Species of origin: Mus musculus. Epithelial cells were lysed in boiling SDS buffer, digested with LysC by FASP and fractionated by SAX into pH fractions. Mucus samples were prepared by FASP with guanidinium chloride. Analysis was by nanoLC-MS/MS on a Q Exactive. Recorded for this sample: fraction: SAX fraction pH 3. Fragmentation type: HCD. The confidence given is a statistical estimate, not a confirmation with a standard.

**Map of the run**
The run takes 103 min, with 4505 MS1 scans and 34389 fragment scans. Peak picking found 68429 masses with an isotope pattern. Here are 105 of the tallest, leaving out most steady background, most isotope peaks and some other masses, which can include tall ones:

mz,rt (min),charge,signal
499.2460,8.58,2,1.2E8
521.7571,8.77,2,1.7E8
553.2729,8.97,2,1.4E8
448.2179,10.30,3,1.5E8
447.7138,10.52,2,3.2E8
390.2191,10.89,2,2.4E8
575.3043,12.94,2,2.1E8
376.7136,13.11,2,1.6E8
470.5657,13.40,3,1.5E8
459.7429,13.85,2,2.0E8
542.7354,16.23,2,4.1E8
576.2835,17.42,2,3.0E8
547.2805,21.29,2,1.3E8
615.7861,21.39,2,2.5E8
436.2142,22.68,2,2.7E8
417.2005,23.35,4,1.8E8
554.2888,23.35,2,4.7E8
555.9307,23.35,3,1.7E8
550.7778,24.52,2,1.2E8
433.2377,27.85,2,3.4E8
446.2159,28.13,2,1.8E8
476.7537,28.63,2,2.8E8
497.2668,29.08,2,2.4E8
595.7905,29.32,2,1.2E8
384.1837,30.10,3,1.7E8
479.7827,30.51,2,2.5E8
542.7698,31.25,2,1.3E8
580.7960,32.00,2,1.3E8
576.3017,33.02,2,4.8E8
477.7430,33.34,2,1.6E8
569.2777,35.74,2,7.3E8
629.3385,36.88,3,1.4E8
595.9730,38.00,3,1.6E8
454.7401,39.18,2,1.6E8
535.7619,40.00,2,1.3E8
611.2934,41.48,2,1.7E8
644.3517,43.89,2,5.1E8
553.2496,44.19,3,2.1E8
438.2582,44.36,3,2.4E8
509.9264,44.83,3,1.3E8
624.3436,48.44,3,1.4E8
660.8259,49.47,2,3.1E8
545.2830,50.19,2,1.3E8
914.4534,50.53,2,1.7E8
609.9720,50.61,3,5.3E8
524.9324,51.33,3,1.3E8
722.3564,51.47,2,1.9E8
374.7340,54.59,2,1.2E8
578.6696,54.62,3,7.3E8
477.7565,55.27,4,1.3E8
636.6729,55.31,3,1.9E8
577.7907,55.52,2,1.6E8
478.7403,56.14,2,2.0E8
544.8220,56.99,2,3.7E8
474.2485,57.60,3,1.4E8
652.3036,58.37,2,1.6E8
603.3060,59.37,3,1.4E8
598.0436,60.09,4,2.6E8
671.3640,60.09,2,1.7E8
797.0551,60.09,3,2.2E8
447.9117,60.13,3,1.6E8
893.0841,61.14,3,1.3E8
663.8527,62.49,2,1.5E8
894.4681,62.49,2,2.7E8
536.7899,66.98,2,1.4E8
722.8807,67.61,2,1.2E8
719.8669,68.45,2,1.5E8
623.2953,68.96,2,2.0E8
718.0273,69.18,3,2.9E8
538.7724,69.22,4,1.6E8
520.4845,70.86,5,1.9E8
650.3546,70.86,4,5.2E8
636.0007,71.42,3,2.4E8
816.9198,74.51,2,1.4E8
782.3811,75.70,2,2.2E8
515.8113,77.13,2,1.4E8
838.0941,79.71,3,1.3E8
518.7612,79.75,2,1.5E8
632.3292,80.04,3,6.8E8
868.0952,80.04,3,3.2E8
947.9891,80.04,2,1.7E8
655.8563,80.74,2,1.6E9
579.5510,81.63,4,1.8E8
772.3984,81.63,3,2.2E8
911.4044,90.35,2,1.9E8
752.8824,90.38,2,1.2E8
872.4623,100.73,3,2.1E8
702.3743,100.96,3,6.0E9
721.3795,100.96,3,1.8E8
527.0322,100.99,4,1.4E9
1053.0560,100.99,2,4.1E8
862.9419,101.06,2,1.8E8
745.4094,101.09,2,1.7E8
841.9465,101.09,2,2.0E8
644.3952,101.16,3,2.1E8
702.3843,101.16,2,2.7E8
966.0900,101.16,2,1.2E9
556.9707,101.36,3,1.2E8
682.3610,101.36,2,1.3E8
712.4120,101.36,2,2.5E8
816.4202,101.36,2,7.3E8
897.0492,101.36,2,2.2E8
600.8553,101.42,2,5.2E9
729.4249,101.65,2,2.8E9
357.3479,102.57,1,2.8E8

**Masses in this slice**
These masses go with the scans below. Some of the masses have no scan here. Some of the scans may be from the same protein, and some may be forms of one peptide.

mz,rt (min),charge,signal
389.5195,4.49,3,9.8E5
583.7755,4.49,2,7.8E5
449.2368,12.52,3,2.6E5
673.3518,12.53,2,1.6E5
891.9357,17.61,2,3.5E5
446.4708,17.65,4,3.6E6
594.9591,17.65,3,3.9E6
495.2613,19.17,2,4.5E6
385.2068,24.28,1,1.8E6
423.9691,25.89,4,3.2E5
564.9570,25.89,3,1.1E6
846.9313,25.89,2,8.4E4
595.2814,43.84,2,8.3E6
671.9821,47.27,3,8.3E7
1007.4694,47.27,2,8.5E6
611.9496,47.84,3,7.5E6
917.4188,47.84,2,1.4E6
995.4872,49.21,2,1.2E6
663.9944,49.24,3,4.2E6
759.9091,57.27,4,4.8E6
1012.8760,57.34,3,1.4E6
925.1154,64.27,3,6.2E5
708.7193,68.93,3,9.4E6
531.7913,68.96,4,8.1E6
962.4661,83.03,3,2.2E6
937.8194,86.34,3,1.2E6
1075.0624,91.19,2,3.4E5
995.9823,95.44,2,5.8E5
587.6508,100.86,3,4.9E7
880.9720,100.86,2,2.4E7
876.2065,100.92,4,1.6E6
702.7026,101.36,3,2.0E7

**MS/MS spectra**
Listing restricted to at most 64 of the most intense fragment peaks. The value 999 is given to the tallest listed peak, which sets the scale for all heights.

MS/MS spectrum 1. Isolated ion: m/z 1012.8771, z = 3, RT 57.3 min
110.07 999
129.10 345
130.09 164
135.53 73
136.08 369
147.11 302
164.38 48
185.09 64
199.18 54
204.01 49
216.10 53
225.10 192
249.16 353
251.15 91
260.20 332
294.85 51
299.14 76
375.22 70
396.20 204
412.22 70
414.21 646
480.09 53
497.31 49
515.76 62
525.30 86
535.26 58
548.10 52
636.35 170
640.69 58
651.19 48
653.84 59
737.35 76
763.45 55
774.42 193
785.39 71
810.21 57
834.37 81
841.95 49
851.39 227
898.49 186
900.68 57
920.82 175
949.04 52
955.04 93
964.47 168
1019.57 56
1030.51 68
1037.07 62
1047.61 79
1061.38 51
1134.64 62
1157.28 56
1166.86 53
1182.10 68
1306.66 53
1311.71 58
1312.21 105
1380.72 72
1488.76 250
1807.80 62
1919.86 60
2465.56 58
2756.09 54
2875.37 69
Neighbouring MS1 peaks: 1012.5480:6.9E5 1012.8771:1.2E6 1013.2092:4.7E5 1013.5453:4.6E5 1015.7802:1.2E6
Best hit: YIHSANVLHRDLKPSNLLINTTC(cam)DLK picked at isotope +1
Assignment confidence: about even
Other contenders: YIHSANVLHRDLKPSNLLLNTTC(cam)DLK picked at isotope +1, less likely
The sequence fits with Ile and with Leu.
From: Mitogen-activated protein kinase 3 (Mapk3, Q63844) (or a close relative)
What each peak is for the leading candidate: imm. H = 110.07 | b3 = 414.21 | imm. Y = 136.08 | a2 = 249.16 | y1-H2O = 129.10 | y2 = 260.20 | y1 = 147.11 | y13 = 1488.76 | y7 = 851.39 | b3-H2O = 396.20 | b13²⁺ = 774.42 | HS internal = 225.10 | b8 = 898.49 | y8 = 964.47 | y1-NH3 = 130.09 | y23²⁺ isotope = 1312.21 | IH internal = 251.15 | PSNLL internal = 525.30 | y7-NH3 = 834.37 | PSN internal = 299.14 | y6 = 737.35 | b7 = 785.39 | PSNL internal = 412.22 | y3 = 375.22 | PS internal = 185.09 | b11²⁺ = 653.84 | y4 = 535.26 | y23²⁺ = 1311.71 | NT internal = 216.10 | b11 = 1306.66

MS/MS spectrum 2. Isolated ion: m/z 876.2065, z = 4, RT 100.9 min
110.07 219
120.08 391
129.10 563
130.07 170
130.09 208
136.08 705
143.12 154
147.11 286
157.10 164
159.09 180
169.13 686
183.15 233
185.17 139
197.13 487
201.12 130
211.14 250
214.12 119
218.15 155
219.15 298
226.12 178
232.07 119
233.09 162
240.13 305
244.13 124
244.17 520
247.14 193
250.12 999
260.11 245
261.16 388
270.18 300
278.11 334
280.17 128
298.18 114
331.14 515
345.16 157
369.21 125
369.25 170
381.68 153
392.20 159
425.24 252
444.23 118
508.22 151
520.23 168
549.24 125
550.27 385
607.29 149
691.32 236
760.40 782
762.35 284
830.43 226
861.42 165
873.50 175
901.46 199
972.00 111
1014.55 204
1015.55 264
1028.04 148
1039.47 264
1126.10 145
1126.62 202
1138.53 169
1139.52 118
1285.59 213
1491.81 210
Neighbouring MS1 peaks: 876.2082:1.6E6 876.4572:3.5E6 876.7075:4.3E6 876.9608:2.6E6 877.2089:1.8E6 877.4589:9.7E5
Best hit: NYPEGHQAAAVLPVLDLAQRQNGWLPISAMNK
Assignment confidence: highly likely
Other contenders: n/a
From: NADH dehydrogenase [ubiquinone] flavoprotein 2, mitochondrial (Ndufv2, Q9D6J6)
What each peak is: a2 = 250.12 | y7 = 760.40 | imm. Y = 136.08 | y1-H2O = 129.10 | y2 = 261.16 | y5 = 550.27 | b2 = 278.11 | y1 = 147.11 | b10 = 1039.47 | PVLD internal = 425.24 | imm. H = 110.07 | y1-NH3 = 130.09 | imm. W = 159.09 | b11 = 1138.53 | b10²⁺ = 520.23 | y3 = 392.20 | y18²⁺ = 1028.04 | y20²⁺ = 1126.10 | PIS-H2O internal = 280.17 | PISA internal = 369.21 | PEGHQ internal = 549.24 | y2-NH3 = 244.13 | AAA internal = 214.12 | PIS internal = 298.18

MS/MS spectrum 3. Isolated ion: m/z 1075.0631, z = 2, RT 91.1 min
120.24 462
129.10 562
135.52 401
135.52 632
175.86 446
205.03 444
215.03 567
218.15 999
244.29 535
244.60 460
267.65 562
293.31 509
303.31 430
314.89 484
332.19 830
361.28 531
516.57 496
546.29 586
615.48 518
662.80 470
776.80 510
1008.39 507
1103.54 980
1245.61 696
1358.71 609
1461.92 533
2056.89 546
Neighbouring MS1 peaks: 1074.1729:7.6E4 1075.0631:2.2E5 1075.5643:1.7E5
Best hit: VASRIAEGFGDAALIMVDNAK picked at isotope +1
Assignment confidence: highly likely
Other contenders: n/a
From: ER membrane protein complex subunit 8 (Emc8, O70378)
What each peak is: y2 = 218.15 | b11 = 1103.54 | y3 = 332.19 | b13 = 1245.61 | b14 = 1358.71 | y5 = 546.29 | y1-H2O = 129.10

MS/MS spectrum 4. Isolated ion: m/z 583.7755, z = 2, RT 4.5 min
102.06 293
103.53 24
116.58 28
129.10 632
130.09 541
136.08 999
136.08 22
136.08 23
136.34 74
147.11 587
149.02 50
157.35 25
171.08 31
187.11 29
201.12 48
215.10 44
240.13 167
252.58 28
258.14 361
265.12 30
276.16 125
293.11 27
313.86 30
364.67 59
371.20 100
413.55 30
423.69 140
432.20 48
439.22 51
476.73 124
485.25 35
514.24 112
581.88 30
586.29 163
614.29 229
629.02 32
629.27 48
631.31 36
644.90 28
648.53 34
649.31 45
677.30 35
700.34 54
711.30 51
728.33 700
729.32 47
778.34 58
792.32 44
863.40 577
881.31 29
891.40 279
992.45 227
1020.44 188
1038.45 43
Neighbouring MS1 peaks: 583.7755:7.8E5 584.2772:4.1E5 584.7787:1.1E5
Best hit: VDRNENYEK
Assignment confidence: almost certain
Other contenders: n/a
From: Fatty acid-binding protein, intestinal (Fabp2, P55050)
What each peak is: imm. Y = 136.08 | b6 = 728.33 | y1-H2O = 129.10 | y1 = 147.11 | a7 = 863.40 | y1-NH3 = 130.09 | y2-H2O = 258.14 | imm. E = 102.06 | b7 = 891.40 | b5 = 614.29 | a8 = 992.45 | b8 = 1020.44 | a5 = 586.29 | y2 = 276.16 | y7²⁺ = 476.73 | RNEN internal = 514.24 | b3 = 371.20 | b6²⁺ = 364.67 | y6-H2O = 778.34 | a6 = 700.34 | b6-NH3 = 711.30 | y3 = 439.22 | b2 = 215.10 | b4 = 485.25 | YE-CO internal = 265.12 | a2 = 187.11 | YE internal = 293.11

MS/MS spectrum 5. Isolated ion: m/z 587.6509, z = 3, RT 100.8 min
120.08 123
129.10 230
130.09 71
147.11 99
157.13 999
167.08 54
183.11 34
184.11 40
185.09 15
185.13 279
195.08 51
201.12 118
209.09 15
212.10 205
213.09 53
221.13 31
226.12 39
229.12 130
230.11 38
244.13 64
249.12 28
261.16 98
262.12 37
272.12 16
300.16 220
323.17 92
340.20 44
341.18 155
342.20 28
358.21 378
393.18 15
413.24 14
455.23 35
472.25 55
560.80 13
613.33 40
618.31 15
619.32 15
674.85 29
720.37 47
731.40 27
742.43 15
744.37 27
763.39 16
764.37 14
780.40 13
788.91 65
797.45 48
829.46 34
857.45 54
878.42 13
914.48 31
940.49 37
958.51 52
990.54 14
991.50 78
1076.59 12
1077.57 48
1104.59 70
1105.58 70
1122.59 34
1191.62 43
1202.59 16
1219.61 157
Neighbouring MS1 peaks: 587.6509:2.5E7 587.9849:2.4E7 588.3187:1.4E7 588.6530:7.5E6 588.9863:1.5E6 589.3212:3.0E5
Best hit: ALDLLDRMLTFNPNK
Assignment confidence: almost certain
Other contenders: n/a
From: Mitogen-activated protein kinase 3 (Mapk3, Q63844)
What each peak is: a2 = 157.13 | y3 = 358.21 | b2 = 185.13 | y1-H2O = 129.10 | b3 = 300.16 | NP internal = 212.10 | y3-NH3 = 341.18 | LD internal = 229.12 | imm. F = 120.08 | LD-CO internal = 201.12 | y1 = 147.11 | y2 = 261.16 | y1-NH3 = 130.09 | y13²⁺ = 788.91 | y2-NH3 = 244.13 | y4 = 472.25 | b7 = 797.45 | y6 = 720.37 | y3-H2O = 340.20 | NP-CO internal = 184.11 | FN internal = 262.12 | y4-NH3 = 455.23 | TF-CO internal = 221.13 | y11²⁺ = 674.85 | LDL internal = 342.20 | TF internal = 249.12 | y12²⁺ = 731.40 | y5 = 619.32 | y10²⁺ = 618.31 | b4 = 413.24 | y9²⁺ = 560.80 | y13-NH3²⁺ = 780.40

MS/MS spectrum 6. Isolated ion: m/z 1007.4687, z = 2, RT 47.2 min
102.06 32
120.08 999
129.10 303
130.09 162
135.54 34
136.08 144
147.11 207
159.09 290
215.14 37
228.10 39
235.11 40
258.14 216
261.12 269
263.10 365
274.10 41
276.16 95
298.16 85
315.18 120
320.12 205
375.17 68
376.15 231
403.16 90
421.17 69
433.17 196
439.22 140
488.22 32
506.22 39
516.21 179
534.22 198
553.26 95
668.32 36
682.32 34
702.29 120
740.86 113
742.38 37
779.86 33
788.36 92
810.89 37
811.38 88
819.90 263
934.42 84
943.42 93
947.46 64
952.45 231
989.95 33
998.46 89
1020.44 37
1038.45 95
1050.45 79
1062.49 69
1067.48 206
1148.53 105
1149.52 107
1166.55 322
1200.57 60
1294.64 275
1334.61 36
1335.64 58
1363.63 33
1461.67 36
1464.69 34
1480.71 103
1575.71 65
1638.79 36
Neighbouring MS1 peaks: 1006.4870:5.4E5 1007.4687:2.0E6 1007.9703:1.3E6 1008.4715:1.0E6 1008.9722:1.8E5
Relative to scan 4, this peptide measures about 847.39 Da heavier. The peaks in common include scan 4's y1, y2 and y3. Shifted by that mass, divided by the ion's charge: scan 4's b2 to 1062.49 (b9 here), b5 to 1461.67 (b12 here), b6 to 1575.71 (b13 here), b6²⁺ to 788.36 (b13²⁺ here).
Best hit: (ac)-AFDGTWKVDRNENYEK
Assignment confidence: almost certain
Other contenders: n/a
From: Fatty acid-binding protein, intestinal (Fabp2, P55050)
What each peak is: imm. F = 120.08 | FD internal = 263.10 | y9 = 1166.55 | y1-H2O = 129.10 | imm. W = 159.09 | y10 = 1294.64 | b2 = 261.12 | y13²⁺ = 819.90 | b3 = 376.15 | y7 = 952.45 | y2-H2O = 258.14 | y1 = 147.11 | y8 = 1067.48 | FDG internal = 320.12 | b5 = 534.22 | b4 = 433.17 | b5-H2O = 516.21 | y1-NH3 = 130.09 | imm. Y = 136.08 | y3 = 439.22 | b6-H2O = 702.29 | WK internal = 315.18 | y11²⁺ = 740.86 | y9-NH3 = 1149.52 | y9-H2O = 1148.53 | y11 = 1480.71 | y2 = 276.16 | y4 = 553.26 | b13²⁺ = 788.36 | parent-H2O²⁺ = 998.46 | y13-NH3²⁺ = 811.38 | b15²⁺ = 934.42 | y8-NH3 = 1050.45 | FDGT internal = 421.17 | b9 = 1062.49 | b13 = 1575.71 | b8 = 947.46 | b10-H2O = 1200.57 | DGT internal = 274.10 | FD-CO internal = 235.11 | a5 = 506.22 | y13-H2O²⁺ = 810.89 | y13 = 1638.79 | b12 = 1461.67 | b13-NH3²⁺ = 779.86 | imm. E = 102.06

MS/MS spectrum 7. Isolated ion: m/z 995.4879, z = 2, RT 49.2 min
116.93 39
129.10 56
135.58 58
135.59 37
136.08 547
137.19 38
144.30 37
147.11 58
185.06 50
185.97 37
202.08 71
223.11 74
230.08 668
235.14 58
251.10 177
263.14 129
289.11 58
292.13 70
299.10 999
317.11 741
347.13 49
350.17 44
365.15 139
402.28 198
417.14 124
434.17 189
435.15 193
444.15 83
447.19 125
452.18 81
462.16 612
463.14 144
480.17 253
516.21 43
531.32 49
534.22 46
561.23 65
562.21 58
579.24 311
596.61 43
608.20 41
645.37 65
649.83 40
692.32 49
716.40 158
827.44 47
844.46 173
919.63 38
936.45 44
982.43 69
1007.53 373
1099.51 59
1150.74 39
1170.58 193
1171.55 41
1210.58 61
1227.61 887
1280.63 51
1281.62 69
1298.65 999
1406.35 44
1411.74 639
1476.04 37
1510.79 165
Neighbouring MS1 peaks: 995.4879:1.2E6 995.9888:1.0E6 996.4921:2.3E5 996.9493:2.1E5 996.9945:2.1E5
Best hit: DNSYVIAGYYQANERVK
Assignment confidence: almost certain
Other contenders: n/a
From: ER membrane protein complex subunit 8 (Emc8, O70378)
What each peak is: b3-H2O = 299.10 | y11 = 1298.65 | y10 = 1227.61 | b3 = 317.11 | b2 = 230.08 | y12 = 1411.74 | b4-H2O = 462.16 | imm. Y = 136.08 | y8 = 1007.53 | b5 = 579.24 | b4 = 480.17 | y3 = 402.28 | SY internal = 251.10 | y7 = 844.46 | y13 = 1510.79 | y6 = 716.40 | b4-NH3 = 463.14 | NSY internal = 365.15 | YV internal = 263.14 | a4 = 452.18 | SY-CO internal = 223.11 | a2 = 202.08 | YQ internal = 292.13 | y11-NH3 = 1281.62 | y5 = 645.37 | b5-H2O = 561.23 | y10-NH3 = 1210.58 | y1 = 147.11 | a3 = 289.11 | YV-CO internal = 235.14 | b5-NH3 = 562.21 | y1-H2O = 129.10 | y11-H2O = 1280.63 | NSY-H2O internal = 347.13 | y4 = 531.32 | b6 = 692.32 | y7-NH3 = 827.44 | SYV internal = 350.17 | y11²⁺ = 649.83

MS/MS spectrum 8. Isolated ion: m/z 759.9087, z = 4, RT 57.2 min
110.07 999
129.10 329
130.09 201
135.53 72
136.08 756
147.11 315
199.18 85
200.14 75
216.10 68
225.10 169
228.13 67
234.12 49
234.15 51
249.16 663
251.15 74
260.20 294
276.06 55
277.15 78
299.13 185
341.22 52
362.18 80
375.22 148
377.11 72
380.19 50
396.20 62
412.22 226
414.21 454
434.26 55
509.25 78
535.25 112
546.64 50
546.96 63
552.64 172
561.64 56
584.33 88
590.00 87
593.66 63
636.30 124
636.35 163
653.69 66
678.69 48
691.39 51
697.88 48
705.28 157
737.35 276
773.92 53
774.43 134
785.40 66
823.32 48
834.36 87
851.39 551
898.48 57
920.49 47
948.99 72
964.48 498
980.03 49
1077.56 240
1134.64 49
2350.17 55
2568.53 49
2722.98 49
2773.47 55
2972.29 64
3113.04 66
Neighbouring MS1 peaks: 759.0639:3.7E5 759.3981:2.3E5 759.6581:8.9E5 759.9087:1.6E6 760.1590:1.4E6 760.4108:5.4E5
Best hit: YIHSANVLHRDLKPSNLLINTTC(cam)DLK picked at isotope +1
Assignment confidence: more likely than not
Other contenders: YIHSANVLHRDLKPSNLLLNTTC(cam)DLK picked at isotope +1, less likely
The sequence fits with Ile and with Leu.
From: Mitogen-activated protein kinase 3 (Mapk3, Q63844) (or a close relative)
What each peak is for the leading candidate: imm. H = 110.07 | imm. Y = 136.08 | a2 = 249.16 | y7 = 851.39 | y8 = 964.48 | b3 = 414.21 | y1-H2O = 129.10 | y1 = 147.11 | y2 = 260.20 | y6 = 737.35 | y9 = 1077.56 | PSNL internal = 412.22 | y1-NH3 = 130.09 | PSN internal = 299.13 | HS internal = 225.10 | y3 = 375.22 | b13²⁺ = 774.43 | y5 = 636.30 | y4 = 535.25 | y7-NH3 = 834.36 | b2 = 277.15 | NL-CO internal = 200.14 | IH internal = 251.15 | TC(cam)D internal = 377.11 | NT internal = 216.10 | NL internal = 228.13 | b17³⁺ = 653.69 | b7 = 785.40 | b3-H2O = 396.20 | b8 = 898.48 | C(cam)D internal = 276.06 | NLL internal = 341.22 | b18³⁺ = 691.39 | b17²⁺ = 980.03 | y24³⁺ = 920.49

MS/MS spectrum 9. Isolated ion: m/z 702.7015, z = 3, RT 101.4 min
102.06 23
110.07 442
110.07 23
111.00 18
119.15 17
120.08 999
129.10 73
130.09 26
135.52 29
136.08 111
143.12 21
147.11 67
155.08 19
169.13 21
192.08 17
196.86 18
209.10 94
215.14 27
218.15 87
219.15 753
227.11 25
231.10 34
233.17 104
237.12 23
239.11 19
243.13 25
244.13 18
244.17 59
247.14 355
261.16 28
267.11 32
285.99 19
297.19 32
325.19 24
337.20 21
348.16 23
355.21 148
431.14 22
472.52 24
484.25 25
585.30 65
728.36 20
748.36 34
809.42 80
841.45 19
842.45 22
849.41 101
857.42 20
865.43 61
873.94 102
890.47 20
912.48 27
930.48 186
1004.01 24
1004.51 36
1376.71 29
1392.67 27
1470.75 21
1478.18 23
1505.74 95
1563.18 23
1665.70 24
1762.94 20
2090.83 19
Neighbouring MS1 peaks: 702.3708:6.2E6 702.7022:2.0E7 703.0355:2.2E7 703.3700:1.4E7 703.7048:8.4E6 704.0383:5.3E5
Best hit: VFLEN(deam)VIRDAVTYTEHAK
Assignment confidence: highly likely
Other contenders: n/a
From: Histone H4 (H4c1, P62806)
What each peak is: imm. F = 120.08 | a2 = 219.15 | imm. H = 110.07 | b2 = 247.14 | y16²⁺ = 930.48 | y3 = 355.21 | imm. Y = 136.08 | FL-CO internal = 233.17 | y15²⁺ = 873.94 | y7 = 849.41 | HA internal = 209.10 | y2 = 218.15 | y14²⁺ = 809.42 | y1-H2O = 129.10 | y1 = 147.11 | y5 = 585.30 | y17²⁺ isotope = 1004.51 | y6 = 748.36 | TE internal = 231.10 | EH internal = 267.11 | FL internal = 261.16 | LE-CO internal = 215.14 | y1-NH3 = 130.09 | y4 = 484.25 | LE internal = 243.13 | y17²⁺ = 1004.01 | imm. E = 102.06 | y3-H2O = 337.20 | EH-CO internal = 239.11

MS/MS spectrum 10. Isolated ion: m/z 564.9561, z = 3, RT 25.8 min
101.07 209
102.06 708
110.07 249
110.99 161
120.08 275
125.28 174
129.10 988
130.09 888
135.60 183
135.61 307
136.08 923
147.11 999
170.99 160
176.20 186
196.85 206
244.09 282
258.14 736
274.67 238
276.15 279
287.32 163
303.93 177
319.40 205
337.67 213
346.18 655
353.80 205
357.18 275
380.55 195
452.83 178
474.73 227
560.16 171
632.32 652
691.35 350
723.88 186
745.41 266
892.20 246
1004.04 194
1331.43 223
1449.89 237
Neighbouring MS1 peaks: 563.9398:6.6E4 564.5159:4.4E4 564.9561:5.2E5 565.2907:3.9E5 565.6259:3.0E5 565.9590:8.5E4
Best hit: KRQYDQEIENLEK
Assignment confidence: highly likely
Other contenders: n/a
From: STE20-like serine/threonine-protein kinase (Slk, O54988)
What each peak is: y1 = 147.11 | y1-H2O = 129.10 | imm. Y = 136.08 | y1-NH3 = 130.09 | y2-H2O = 258.14 | imm. E = 102.06 | b5²⁺ = 346.18 | y5 = 632.32 | b5 = 691.35 | DQ internal = 244.09 | y2 = 276.15 | IEN internal = 357.18 | y6 = 745.41 | b7²⁺ = 474.73 | b5-NH3²⁺ = 337.67 | imm. Q = 101.07

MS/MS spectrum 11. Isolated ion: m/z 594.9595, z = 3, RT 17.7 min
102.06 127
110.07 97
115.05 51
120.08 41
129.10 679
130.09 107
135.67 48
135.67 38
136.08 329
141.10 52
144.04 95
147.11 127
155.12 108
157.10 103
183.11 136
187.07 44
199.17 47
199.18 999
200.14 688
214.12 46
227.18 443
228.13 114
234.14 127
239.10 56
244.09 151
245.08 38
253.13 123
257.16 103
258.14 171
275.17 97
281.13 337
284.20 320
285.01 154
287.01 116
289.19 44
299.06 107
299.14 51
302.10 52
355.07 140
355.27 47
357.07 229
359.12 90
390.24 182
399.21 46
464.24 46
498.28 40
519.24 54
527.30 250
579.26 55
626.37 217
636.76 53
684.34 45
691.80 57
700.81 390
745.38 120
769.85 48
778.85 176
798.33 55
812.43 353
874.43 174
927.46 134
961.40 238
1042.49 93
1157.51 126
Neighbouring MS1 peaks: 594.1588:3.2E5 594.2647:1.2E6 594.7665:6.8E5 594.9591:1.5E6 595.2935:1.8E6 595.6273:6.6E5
Best hit: ILGVGGEDDDGEVHRSK
Assignment confidence: almost certain
Other contenders: n/a
From: Tumor protein p53-inducible protein 11 (Trp53i11, Q4QQM4)
What each peak is: a2 = 199.18 | y1-H2O = 129.10 | b2 = 227.18 | y13²⁺ = 700.81 | y7 = 812.43 | b3 = 284.20 | y4 = 527.30 | y5 = 626.37 | y3 = 390.24 | y15²⁺ = 778.85 | GGE internal = 244.09 | y8 = 927.46 | imm. E = 102.06 | y2 = 234.14 | y1 = 147.11 | y1-NH3 = 130.09 | GV internal = 157.10 | imm. H = 110.07 | y9 = 1042.49 | GGED internal = 359.12 | y13-H2O²⁺ = 691.80 | y10²⁺ = 579.26 | GED internal = 302.10 | GG internal = 115.05 | y15-H2O²⁺ = 769.85 | GVG internal = 214.12 | y8²⁺ = 464.24 | GE internal = 187.07 | ED internal = 245.08

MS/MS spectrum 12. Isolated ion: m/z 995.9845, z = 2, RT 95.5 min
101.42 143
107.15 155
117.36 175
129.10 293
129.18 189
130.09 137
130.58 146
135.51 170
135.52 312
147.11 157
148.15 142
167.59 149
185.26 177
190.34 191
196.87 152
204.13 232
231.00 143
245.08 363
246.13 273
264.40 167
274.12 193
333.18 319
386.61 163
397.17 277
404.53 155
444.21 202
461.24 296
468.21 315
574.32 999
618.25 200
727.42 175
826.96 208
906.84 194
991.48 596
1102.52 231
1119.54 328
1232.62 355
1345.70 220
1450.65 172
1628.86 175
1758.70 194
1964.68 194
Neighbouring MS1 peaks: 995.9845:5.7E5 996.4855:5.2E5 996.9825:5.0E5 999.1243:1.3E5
Best hit: EDLGAC(cam)LLQSAC(cam)VLQEGK
Assignment confidence: almost certain
Other contenders: n/a
From: Cytochrome c oxidase assembly factor 5 (Coa5, Q99M07)
What each peak is: y5 = 574.32 | y9 = 991.48 | b2 = 245.08 | y11 = 1232.62 | y10 = 1119.54 | y3 = 333.18 | b5-H2O = 468.21 | y4 = 461.24 | y1-H2O = 129.10 | b4-H2O = 397.17 | C(cam)L-CO internal = 246.13 | y2 = 204.13 | y10-NH3 = 1102.52 | y12 = 1345.70 | y4-NH3 = 444.21 | C(cam)L internal = 274.12 | y1 = 147.11 | y1-NH3 = 130.09

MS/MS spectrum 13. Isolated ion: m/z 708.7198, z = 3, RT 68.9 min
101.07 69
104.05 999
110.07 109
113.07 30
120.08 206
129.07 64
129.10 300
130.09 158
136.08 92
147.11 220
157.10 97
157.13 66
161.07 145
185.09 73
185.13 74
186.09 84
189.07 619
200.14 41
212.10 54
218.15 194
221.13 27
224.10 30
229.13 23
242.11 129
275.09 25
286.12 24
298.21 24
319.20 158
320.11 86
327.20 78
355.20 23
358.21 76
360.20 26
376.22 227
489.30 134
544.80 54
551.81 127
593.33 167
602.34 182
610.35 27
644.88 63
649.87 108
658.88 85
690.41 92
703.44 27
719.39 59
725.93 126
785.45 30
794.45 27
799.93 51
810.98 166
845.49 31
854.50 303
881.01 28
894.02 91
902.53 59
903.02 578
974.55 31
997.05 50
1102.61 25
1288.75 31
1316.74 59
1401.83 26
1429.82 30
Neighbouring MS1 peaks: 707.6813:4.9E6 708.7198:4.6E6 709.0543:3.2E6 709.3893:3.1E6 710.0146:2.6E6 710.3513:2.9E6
Best hit: MGMPSGLAHRIAAQTLLGTAK
Assignment confidence: almost certain
Other contenders: n/a
From: Pyrroline-5-carboxylate reductase 3 (Pycr3, Q9DCC4)
What each peak is: imm. M = 104.05 | b2 = 189.07 | y18²⁺ = 903.02 | y17²⁺ = 854.50 | y1-H2O = 129.10 | y4 = 376.22 | y1 = 147.11 | y2 = 218.15 | y16²⁺ = 810.98 | y1-NH3 = 130.09 | y3 = 319.20 | a2 = 161.07 | y5 = 489.30 | PSG internal = 242.11 | y14²⁺ = 725.93 | imm. H = 110.07 | PS-CO internal = 157.10 | y13²⁺ = 690.41 | y18-H2O²⁺ = 894.02 | b3 = 320.11 | y4-H2O = 358.21 | LA internal = 185.13 | PS internal = 185.09 | imm. Q = 101.07 | LA-CO internal = 157.13 | y9 = 902.53 | y20²⁺ = 997.05 | y2-H2O = 200.14 | y17-H2O²⁺ = 845.49 | PSG-H2O internal = 224.10 | y7 = 703.44 | GMP internal = 286.12 | PSGL internal = 355.20

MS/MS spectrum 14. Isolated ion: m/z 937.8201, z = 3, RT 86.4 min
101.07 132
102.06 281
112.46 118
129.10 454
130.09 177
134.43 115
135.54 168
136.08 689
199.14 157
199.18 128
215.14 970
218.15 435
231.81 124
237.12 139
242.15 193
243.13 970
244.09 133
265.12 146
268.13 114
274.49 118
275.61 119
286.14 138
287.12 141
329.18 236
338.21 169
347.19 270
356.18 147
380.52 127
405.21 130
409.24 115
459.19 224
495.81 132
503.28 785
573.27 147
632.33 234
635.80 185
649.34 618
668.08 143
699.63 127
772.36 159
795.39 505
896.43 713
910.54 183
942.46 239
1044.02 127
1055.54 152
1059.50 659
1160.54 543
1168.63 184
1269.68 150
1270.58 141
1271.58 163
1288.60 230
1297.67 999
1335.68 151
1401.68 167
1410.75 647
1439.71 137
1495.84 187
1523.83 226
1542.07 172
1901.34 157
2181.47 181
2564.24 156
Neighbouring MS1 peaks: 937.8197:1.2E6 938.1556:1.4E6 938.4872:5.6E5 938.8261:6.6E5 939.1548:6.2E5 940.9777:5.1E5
Best hit: ELIAVREVSGNELIQTYTYEGVEAK
Assignment confidence: almost certain
Other contenders: n/a
From: Fatty acid-binding protein, intestinal (Fabp2, P55050)
What each peak is: b12 = 1297.67 | a2 = 215.14 | b2 = 243.13 | y5 = 503.28 | y8 = 896.43 | imm. Y = 136.08 | y9 = 1059.50 | b13 = 1410.75 | b12²⁺ = 649.34 | y10 = 1160.54 | y7 = 795.39 | y1-H2O = 129.10 | y2 = 218.15 | a1 = 102.06 | y3 = 347.19 | y17-H2O²⁺ = 942.46 | y3-H2O = 329.18 | y6 = 632.33 | y11 = 1288.60 | b14 = 1523.83 | IQ internal = 242.15 | a14 = 1495.84 | y11-H2O²⁺ = 635.80 | b11 = 1168.63 | b8 = 910.54 | y1-NH3 = 130.09 | b3-H2O = 338.21 | y12 = 1401.68 | y11-NH3 = 1271.58 | a12 = 1269.68 | TY internal = 265.12 | y11-H2O = 1270.58 | TY-CO internal = 237.12 | EGV internal = 286.14 | NE internal = 244.09 | imm. Q = 101.07 | b4-H2O = 409.24 | EGV-H2O internal = 268.13

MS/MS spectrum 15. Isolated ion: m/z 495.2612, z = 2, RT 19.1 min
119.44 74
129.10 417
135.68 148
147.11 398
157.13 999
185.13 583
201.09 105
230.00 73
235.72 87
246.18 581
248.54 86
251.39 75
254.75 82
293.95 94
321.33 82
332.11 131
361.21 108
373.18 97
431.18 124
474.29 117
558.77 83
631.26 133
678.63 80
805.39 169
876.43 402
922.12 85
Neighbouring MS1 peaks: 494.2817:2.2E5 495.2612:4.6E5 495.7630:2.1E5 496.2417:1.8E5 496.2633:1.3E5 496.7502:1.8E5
Best hit: IAESDIDVK
Assignment confidence: almost certain
Other contenders: n/a
From: Pleckstrin homology domain-containing family A member 7 (Plekha7, Q3UIL6)
What each peak is: a2 = 157.13 | b2 = 185.13 | y2 = 246.18 | y1-H2O = 129.10 | y8 = 876.43 | y1 = 147.11 | y7 = 805.39 | ESD internal = 332.11 | SDID internal = 431.18 | y4 = 474.29 | y3 = 361.21 | AE internal = 201.09

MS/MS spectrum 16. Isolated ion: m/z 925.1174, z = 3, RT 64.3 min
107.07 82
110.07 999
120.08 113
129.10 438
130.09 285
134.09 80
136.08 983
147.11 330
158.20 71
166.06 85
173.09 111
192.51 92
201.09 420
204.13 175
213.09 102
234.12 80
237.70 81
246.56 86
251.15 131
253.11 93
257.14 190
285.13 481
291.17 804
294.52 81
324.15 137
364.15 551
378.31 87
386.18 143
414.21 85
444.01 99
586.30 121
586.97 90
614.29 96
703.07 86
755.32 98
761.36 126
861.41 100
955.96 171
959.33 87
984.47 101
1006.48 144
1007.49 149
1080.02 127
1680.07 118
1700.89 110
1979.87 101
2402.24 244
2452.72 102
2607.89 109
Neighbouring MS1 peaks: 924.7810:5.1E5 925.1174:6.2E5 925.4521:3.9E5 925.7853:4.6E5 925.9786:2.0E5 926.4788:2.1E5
Best hit: AEYIHFTPDFVLGRKQDEYGDSGK picked at isotope +1
Assignment confidence: highly likely
Other contenders: n/a
From: Calcium-activated chloride channel regulator 4A (Clca4a, Q6Q473)
What each peak is: imm. H = 110.07 | imm. Y = 136.08 | y3 = 291.17 | b3 = 364.15 | HF internal = 285.13 | y1-H2O = 129.10 | b2 = 201.09 | y1 = 147.11 | y1-NH3 = 130.09 | HF-CO internal = 257.14 | y2 = 204.13 | y17²⁺ = 955.96 | y18²⁺ = 1006.48 | HFT internal = 386.18 | IH internal = 251.15 | y19²⁺ = 1080.02 | b6 = 761.36 | a5 = 586.30 | imm. F = 120.08 | a2 = 173.09 | PD internal = 213.09 | y7 = 755.32 | b5 = 614.29 | YIH internal = 414.21

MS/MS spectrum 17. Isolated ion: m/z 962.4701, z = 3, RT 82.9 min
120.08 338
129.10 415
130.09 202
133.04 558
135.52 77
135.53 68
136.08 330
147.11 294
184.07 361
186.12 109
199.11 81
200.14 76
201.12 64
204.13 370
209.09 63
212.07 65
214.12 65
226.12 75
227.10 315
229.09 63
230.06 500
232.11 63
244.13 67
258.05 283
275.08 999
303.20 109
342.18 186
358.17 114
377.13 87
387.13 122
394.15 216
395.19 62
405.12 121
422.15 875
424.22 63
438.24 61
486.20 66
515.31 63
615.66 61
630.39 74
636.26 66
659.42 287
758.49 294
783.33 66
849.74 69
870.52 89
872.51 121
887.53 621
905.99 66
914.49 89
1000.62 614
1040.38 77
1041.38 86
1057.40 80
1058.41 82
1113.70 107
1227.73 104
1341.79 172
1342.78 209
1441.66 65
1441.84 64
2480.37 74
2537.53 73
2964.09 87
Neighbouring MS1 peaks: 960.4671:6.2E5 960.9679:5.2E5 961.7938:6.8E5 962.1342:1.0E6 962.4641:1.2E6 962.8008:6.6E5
Best hit: C(cam)NFYDNKDPEC(cam)VNNLLEVSRIVGK picked at isotope +2
Assignment confidence: more likely than not
Other contenders: C(cam)NFYDNKDPEC(cam)VN(deam)NLLEVSRIVGK picked at isotope +1, less likely
Deamidation and a 13C precursor both add about 1 Da.
From: Lysosomal protective protein (Ctsa, P16675)
What each peak is for the leading candidate: b2 = 275.08 | b3 = 422.15 | y8 = 887.53 | y9 = 1000.62 | a1 = 133.04 | y1-H2O = 129.10 | y2 = 204.13 | imm. F = 120.08 | imm. Y = 136.08 | PE internal = 227.10 | y1 = 147.11 | y7 = 758.49 | y6 = 659.42 | b2-NH3 = 258.05 | a3 = 394.15 | y12 isotope = 1342.78 | y1-NH3 = 130.09 | NNL internal = 342.18 | y12 = 1341.79 | PEC(cam) internal = 387.13 | b3-NH3 = 405.12 | DNK internal = 358.17 | y2-H2O = 186.12 | y3 = 303.20 | y10 = 1113.70 | y11 = 1227.73 | b8-NH3 isotope = 1041.38 | b8 isotope = 1058.41 | PE-CO internal = 199.11 | b8 = 1057.40 | b8-NH3 = 1040.38 | KD internal = 244.13 | PEC(cam)V internal = 486.20 | VN internal = 214.12 | NN internal = 229.09 | PE-H2O internal = 209.09

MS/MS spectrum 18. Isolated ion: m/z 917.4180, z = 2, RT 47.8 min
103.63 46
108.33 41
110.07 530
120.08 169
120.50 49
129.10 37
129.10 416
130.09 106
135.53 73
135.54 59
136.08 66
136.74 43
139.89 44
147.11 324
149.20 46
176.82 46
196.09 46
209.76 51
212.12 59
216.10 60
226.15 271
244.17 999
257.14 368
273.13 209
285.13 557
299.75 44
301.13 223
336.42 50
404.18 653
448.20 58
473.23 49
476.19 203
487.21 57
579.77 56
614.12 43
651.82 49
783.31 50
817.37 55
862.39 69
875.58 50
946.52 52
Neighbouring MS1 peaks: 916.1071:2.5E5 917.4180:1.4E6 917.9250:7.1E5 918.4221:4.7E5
Best hit: HFHYWFVESQNDPK
Assignment confidence: highly likely
Other contenders: n/a
From: Lysosomal protective protein (Ctsa, P16675)
What each peak is: y2 = 244.17 | b3-H2O = 404.18 | b2 = 285.13 | imm. H = 110.07 | y1-H2O = 129.10 | a2 = 257.14 | y1 = 147.11 | y2-H2O = 226.15 | HY internal = 301.13 | HY-CO internal = 273.13 | imm. F = 120.08 | y1-NH3 = 130.09 | imm. Y = 136.08 | SQ internal = 216.10 | FHY internal = 448.20 | HYW internal = 487.21 | y7 = 817.37 | y4 = 473.23

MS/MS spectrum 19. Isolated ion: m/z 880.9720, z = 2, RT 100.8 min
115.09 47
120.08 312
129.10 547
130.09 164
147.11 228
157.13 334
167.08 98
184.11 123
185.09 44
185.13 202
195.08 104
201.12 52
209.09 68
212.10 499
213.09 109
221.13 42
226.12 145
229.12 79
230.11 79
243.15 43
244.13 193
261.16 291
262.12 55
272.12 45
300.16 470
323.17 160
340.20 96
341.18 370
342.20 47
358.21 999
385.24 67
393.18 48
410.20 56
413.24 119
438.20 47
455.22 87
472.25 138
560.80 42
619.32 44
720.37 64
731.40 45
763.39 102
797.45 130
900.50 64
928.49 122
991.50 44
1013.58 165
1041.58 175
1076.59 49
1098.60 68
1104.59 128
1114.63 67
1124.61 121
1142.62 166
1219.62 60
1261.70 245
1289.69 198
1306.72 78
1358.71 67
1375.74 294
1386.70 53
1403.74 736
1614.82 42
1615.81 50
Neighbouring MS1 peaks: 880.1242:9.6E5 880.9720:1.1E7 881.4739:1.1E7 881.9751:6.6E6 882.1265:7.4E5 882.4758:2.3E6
The same neutral mass as scan 5, in a different charge state and at about the same time. Recurring here: scan 5's y1, y2, y3, y4, y5, y6, y9²⁺ and y12²⁺.
Best hit: ALDLLDRMLTFNPNK
Assignment confidence: almost certain
Other contenders: n/a
From: Mitogen-activated protein kinase 3 (Mapk3, Q63844)
What each peak is: y3 = 358.21 | b12 = 1403.74 | y1-H2O = 129.10 | NP internal = 212.10 | b3 = 300.16 | y3-NH3 = 341.18 | a2 = 157.13 | imm. F = 120.08 | a12 = 1375.74 | y2 = 261.16 | a11 = 1261.70 | y1 = 147.11 | b2 = 185.13 | b11 = 1289.69 | y2-NH3 = 244.13 | b9 = 1041.58 | b10 = 1142.62 | a9 = 1013.58 | y1-NH3 = 130.09 | y4 = 472.25 | b7 = 797.45 | NP-CO internal = 184.11 | b8 = 928.49 | b10-H2O = 1124.61 | b4 = 413.24 | y3-H2O = 340.20 | y4-NH3 = 455.22 | LD internal = 229.12 | a4 = 385.24 | a10 = 1114.63 | a8 = 900.50 | y6 = 720.37 | FN internal = 262.12 | b12-NH3 = 1386.70 | LD-CO internal = 201.12 | b14 isotope = 1615.81 | LDL internal = 342.20 | y12²⁺ = 731.40 | y5 = 619.32 | y2-H2O = 243.15 | b14 = 1614.82 | y9²⁺ = 560.80

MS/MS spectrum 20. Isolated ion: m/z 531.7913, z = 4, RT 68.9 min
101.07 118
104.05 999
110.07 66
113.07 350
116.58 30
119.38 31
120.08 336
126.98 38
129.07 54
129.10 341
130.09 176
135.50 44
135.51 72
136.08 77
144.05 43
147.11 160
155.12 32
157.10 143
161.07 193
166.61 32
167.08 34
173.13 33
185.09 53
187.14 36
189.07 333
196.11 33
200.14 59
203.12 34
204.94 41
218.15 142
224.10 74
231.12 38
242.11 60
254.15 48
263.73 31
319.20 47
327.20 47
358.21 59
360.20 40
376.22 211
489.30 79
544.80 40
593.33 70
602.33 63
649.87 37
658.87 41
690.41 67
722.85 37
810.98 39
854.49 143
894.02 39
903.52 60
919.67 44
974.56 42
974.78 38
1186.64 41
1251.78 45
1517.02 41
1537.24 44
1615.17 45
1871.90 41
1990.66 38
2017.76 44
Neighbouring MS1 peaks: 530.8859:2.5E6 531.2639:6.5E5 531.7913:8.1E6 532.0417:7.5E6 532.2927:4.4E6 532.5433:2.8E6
Same neutral mass as scan 13, in a different charge state and at about the same time. Recurring here: scan 13's y1, y2, y3, y4, y5, y13²⁺, y16²⁺ and y17²⁺.
Best hit: MGMPSGLAHRIAAQTLLGTAK
Assignment confidence: highly likely
Other contenders: n/a
From: Pyrroline-5-carboxylate reductase 3 (Pycr3, Q9DCC4)
What each peak is: imm. M = 104.05 | y1-H2O = 129.10 | b2 = 189.07 | y4 = 376.22 | a2 = 161.07 | y1-NH3 = 130.09 | y1 = 147.11 | y17²⁺ = 854.49 | PS-CO internal = 157.10 | y2 = 218.15 | imm. Q = 101.07 | y5 = 489.30 | PSG-H2O internal = 224.10 | y13²⁺ = 690.41 | imm. H = 110.07 | PSG internal = 242.11 | y4-H2O = 358.21 | y2-H2O = 200.14 | PS internal = 185.09 | y3 = 319.20 | y18-H2O²⁺ = 894.02 | y16²⁺ = 810.98 | PS-H2O internal = 167.08

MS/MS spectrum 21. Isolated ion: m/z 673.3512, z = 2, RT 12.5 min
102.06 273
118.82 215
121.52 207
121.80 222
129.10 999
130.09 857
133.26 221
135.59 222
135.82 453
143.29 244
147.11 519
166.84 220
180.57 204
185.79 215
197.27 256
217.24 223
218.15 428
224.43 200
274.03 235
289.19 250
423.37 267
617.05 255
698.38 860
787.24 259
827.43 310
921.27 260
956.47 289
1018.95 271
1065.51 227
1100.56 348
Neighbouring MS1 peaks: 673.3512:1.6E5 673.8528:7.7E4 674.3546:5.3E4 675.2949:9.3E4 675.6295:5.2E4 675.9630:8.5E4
Best hit: LREALDEETAAK
Assignment confidence: almost certain
Other contenders: n/a
From: Rab GTPase-binding effector protein 2 (Rabep2, Q91WG2)
What each peak is: y1-H2O = 129.10 | b6 = 698.38 | y1-NH3 = 130.09 | y1 = 147.11 | y2 = 218.15 | b7 = 827.43 | b8 = 956.47 | imm. E = 102.06 | y3 = 289.19

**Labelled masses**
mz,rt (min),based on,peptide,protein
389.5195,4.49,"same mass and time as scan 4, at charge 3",VDRNENYEK,Fabp2
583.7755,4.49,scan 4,VDRNENYEK,Fabp2
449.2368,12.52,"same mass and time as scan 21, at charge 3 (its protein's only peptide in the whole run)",LREALDEETAAK,Rabep2 (rests on one peptide)
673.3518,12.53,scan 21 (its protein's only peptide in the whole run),LREALDEETAAK,Rabep2 (rests on one peptide)
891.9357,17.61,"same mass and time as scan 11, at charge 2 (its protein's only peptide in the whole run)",ILGVGGEDDDGEVHRSK,Trp53i11 (rests on one peptide)
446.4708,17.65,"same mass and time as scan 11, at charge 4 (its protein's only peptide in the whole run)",ILGVGGEDDDGEVHRSK,Trp53i11 (rests on one peptide)
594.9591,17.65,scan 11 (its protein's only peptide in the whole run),ILGVGGEDDDGEVHRSK,Trp53i11 (rests on one peptide)
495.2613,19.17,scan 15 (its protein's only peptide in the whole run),IAESDIDVK,Plekha7 (rests on one peptide)
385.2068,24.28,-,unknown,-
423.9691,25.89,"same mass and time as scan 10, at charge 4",KRQYDQEIENLEK,Slk
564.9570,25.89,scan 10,KRQYDQEIENLEK,Slk
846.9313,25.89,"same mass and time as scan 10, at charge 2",KRQYDQEIENLEK,Slk
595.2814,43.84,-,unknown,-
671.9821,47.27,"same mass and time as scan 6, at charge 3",(ac)-AFDGTWKVDRNENYEK,Fabp2
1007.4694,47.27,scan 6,(ac)-AFDGTWKVDRNENYEK,Fabp2
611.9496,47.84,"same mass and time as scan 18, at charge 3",HFHYWFVESQNDPK,Ctsa
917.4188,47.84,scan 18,HFHYWFVESQNDPK,Ctsa
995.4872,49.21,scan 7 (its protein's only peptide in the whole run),DNSYVIAGYYQANERVK,Emc8 (rests on one peptide)
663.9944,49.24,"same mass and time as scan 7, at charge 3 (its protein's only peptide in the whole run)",DNSYVIAGYYQANERVK,Emc8 (rests on one peptide)
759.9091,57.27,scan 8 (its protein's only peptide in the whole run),YIHSANVLHRDLKPSNLLINTTC(cam)DLK picked at isotope +1 (I or L uncertain),Mapk3 (or a close relative) (rests on one peptide)
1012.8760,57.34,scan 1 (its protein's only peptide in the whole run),YIHSANVLHRDLKPSNLLINTTC(cam)DLK picked at isotope +1 (I or L uncertain),Mapk3 (or a close relative) (rests on one peptide)
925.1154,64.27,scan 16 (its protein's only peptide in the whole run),AEYIHFTPDFVLGRKQDEYGDSGK picked at isotope +1,Clca4a (rests on one peptide)
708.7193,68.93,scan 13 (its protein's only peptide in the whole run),MGMPSGLAHRIAAQTLLGTAK,Pycr3 (rests on one peptide)
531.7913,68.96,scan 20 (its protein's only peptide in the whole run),MGMPSGLAHRIAAQTLLGTAK,Pycr3 (rests on one peptide)
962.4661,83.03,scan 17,C(cam)NFYDNKDPEC(cam)VNNLLEVSRIVGK picked at isotope +2 (uncertain),Ctsa
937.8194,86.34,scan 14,ELIAVREVSGNELIQTYTYEGVEAK,Fabp2
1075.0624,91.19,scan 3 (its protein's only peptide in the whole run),VASRIAEGFGDAALIMVDNAK picked at isotope +1,Emc8 (rests on one peptide)
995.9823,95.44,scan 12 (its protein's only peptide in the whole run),EDLGAC(cam)LLQSAC(cam)VLQEGK,Coa5 (rests on one peptide)
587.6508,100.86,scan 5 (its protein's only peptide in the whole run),ALDLLDRMLTFNPNK,Mapk3 (rests on one peptide)
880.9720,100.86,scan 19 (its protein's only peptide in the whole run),ALDLLDRMLTFNPNK,Mapk3 (rests on one peptide)
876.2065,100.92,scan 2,NYPEGHQAAAVLPVLDLAQRQNGWLPISAMNK,Ndufv2
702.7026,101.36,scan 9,VFLEN(deam)VIRDAVTYTEHAK,H4c1

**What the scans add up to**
- Scans 1, 5, 8 and 19: 2 peptides of Mitogen-activated protein kinase 3 (Mapk3, Q63844). These scans cover residues 157-182 and 304-318 of its 380 residues. 1 of the peptides could also come from a close relative.
- Scans 3 and 7: 2 peptides of ER membrane protein complex subunit 8 (Emc8, O70378). These scans cover residues 81-97 and 108-128 of its 207 residues.
- Scans 4, 6 and 14: 3 peptides of Fatty acid-binding protein, intestinal (Fabp2, P55050). These scans cover residues 2-17 and 102-126 of its 132 residues.
- Scans 17 and 18: 2 peptides of Lysosomal protective protein (Ctsa, P16675). These scans cover residues 56-69 and 241-264 of its 474 residues.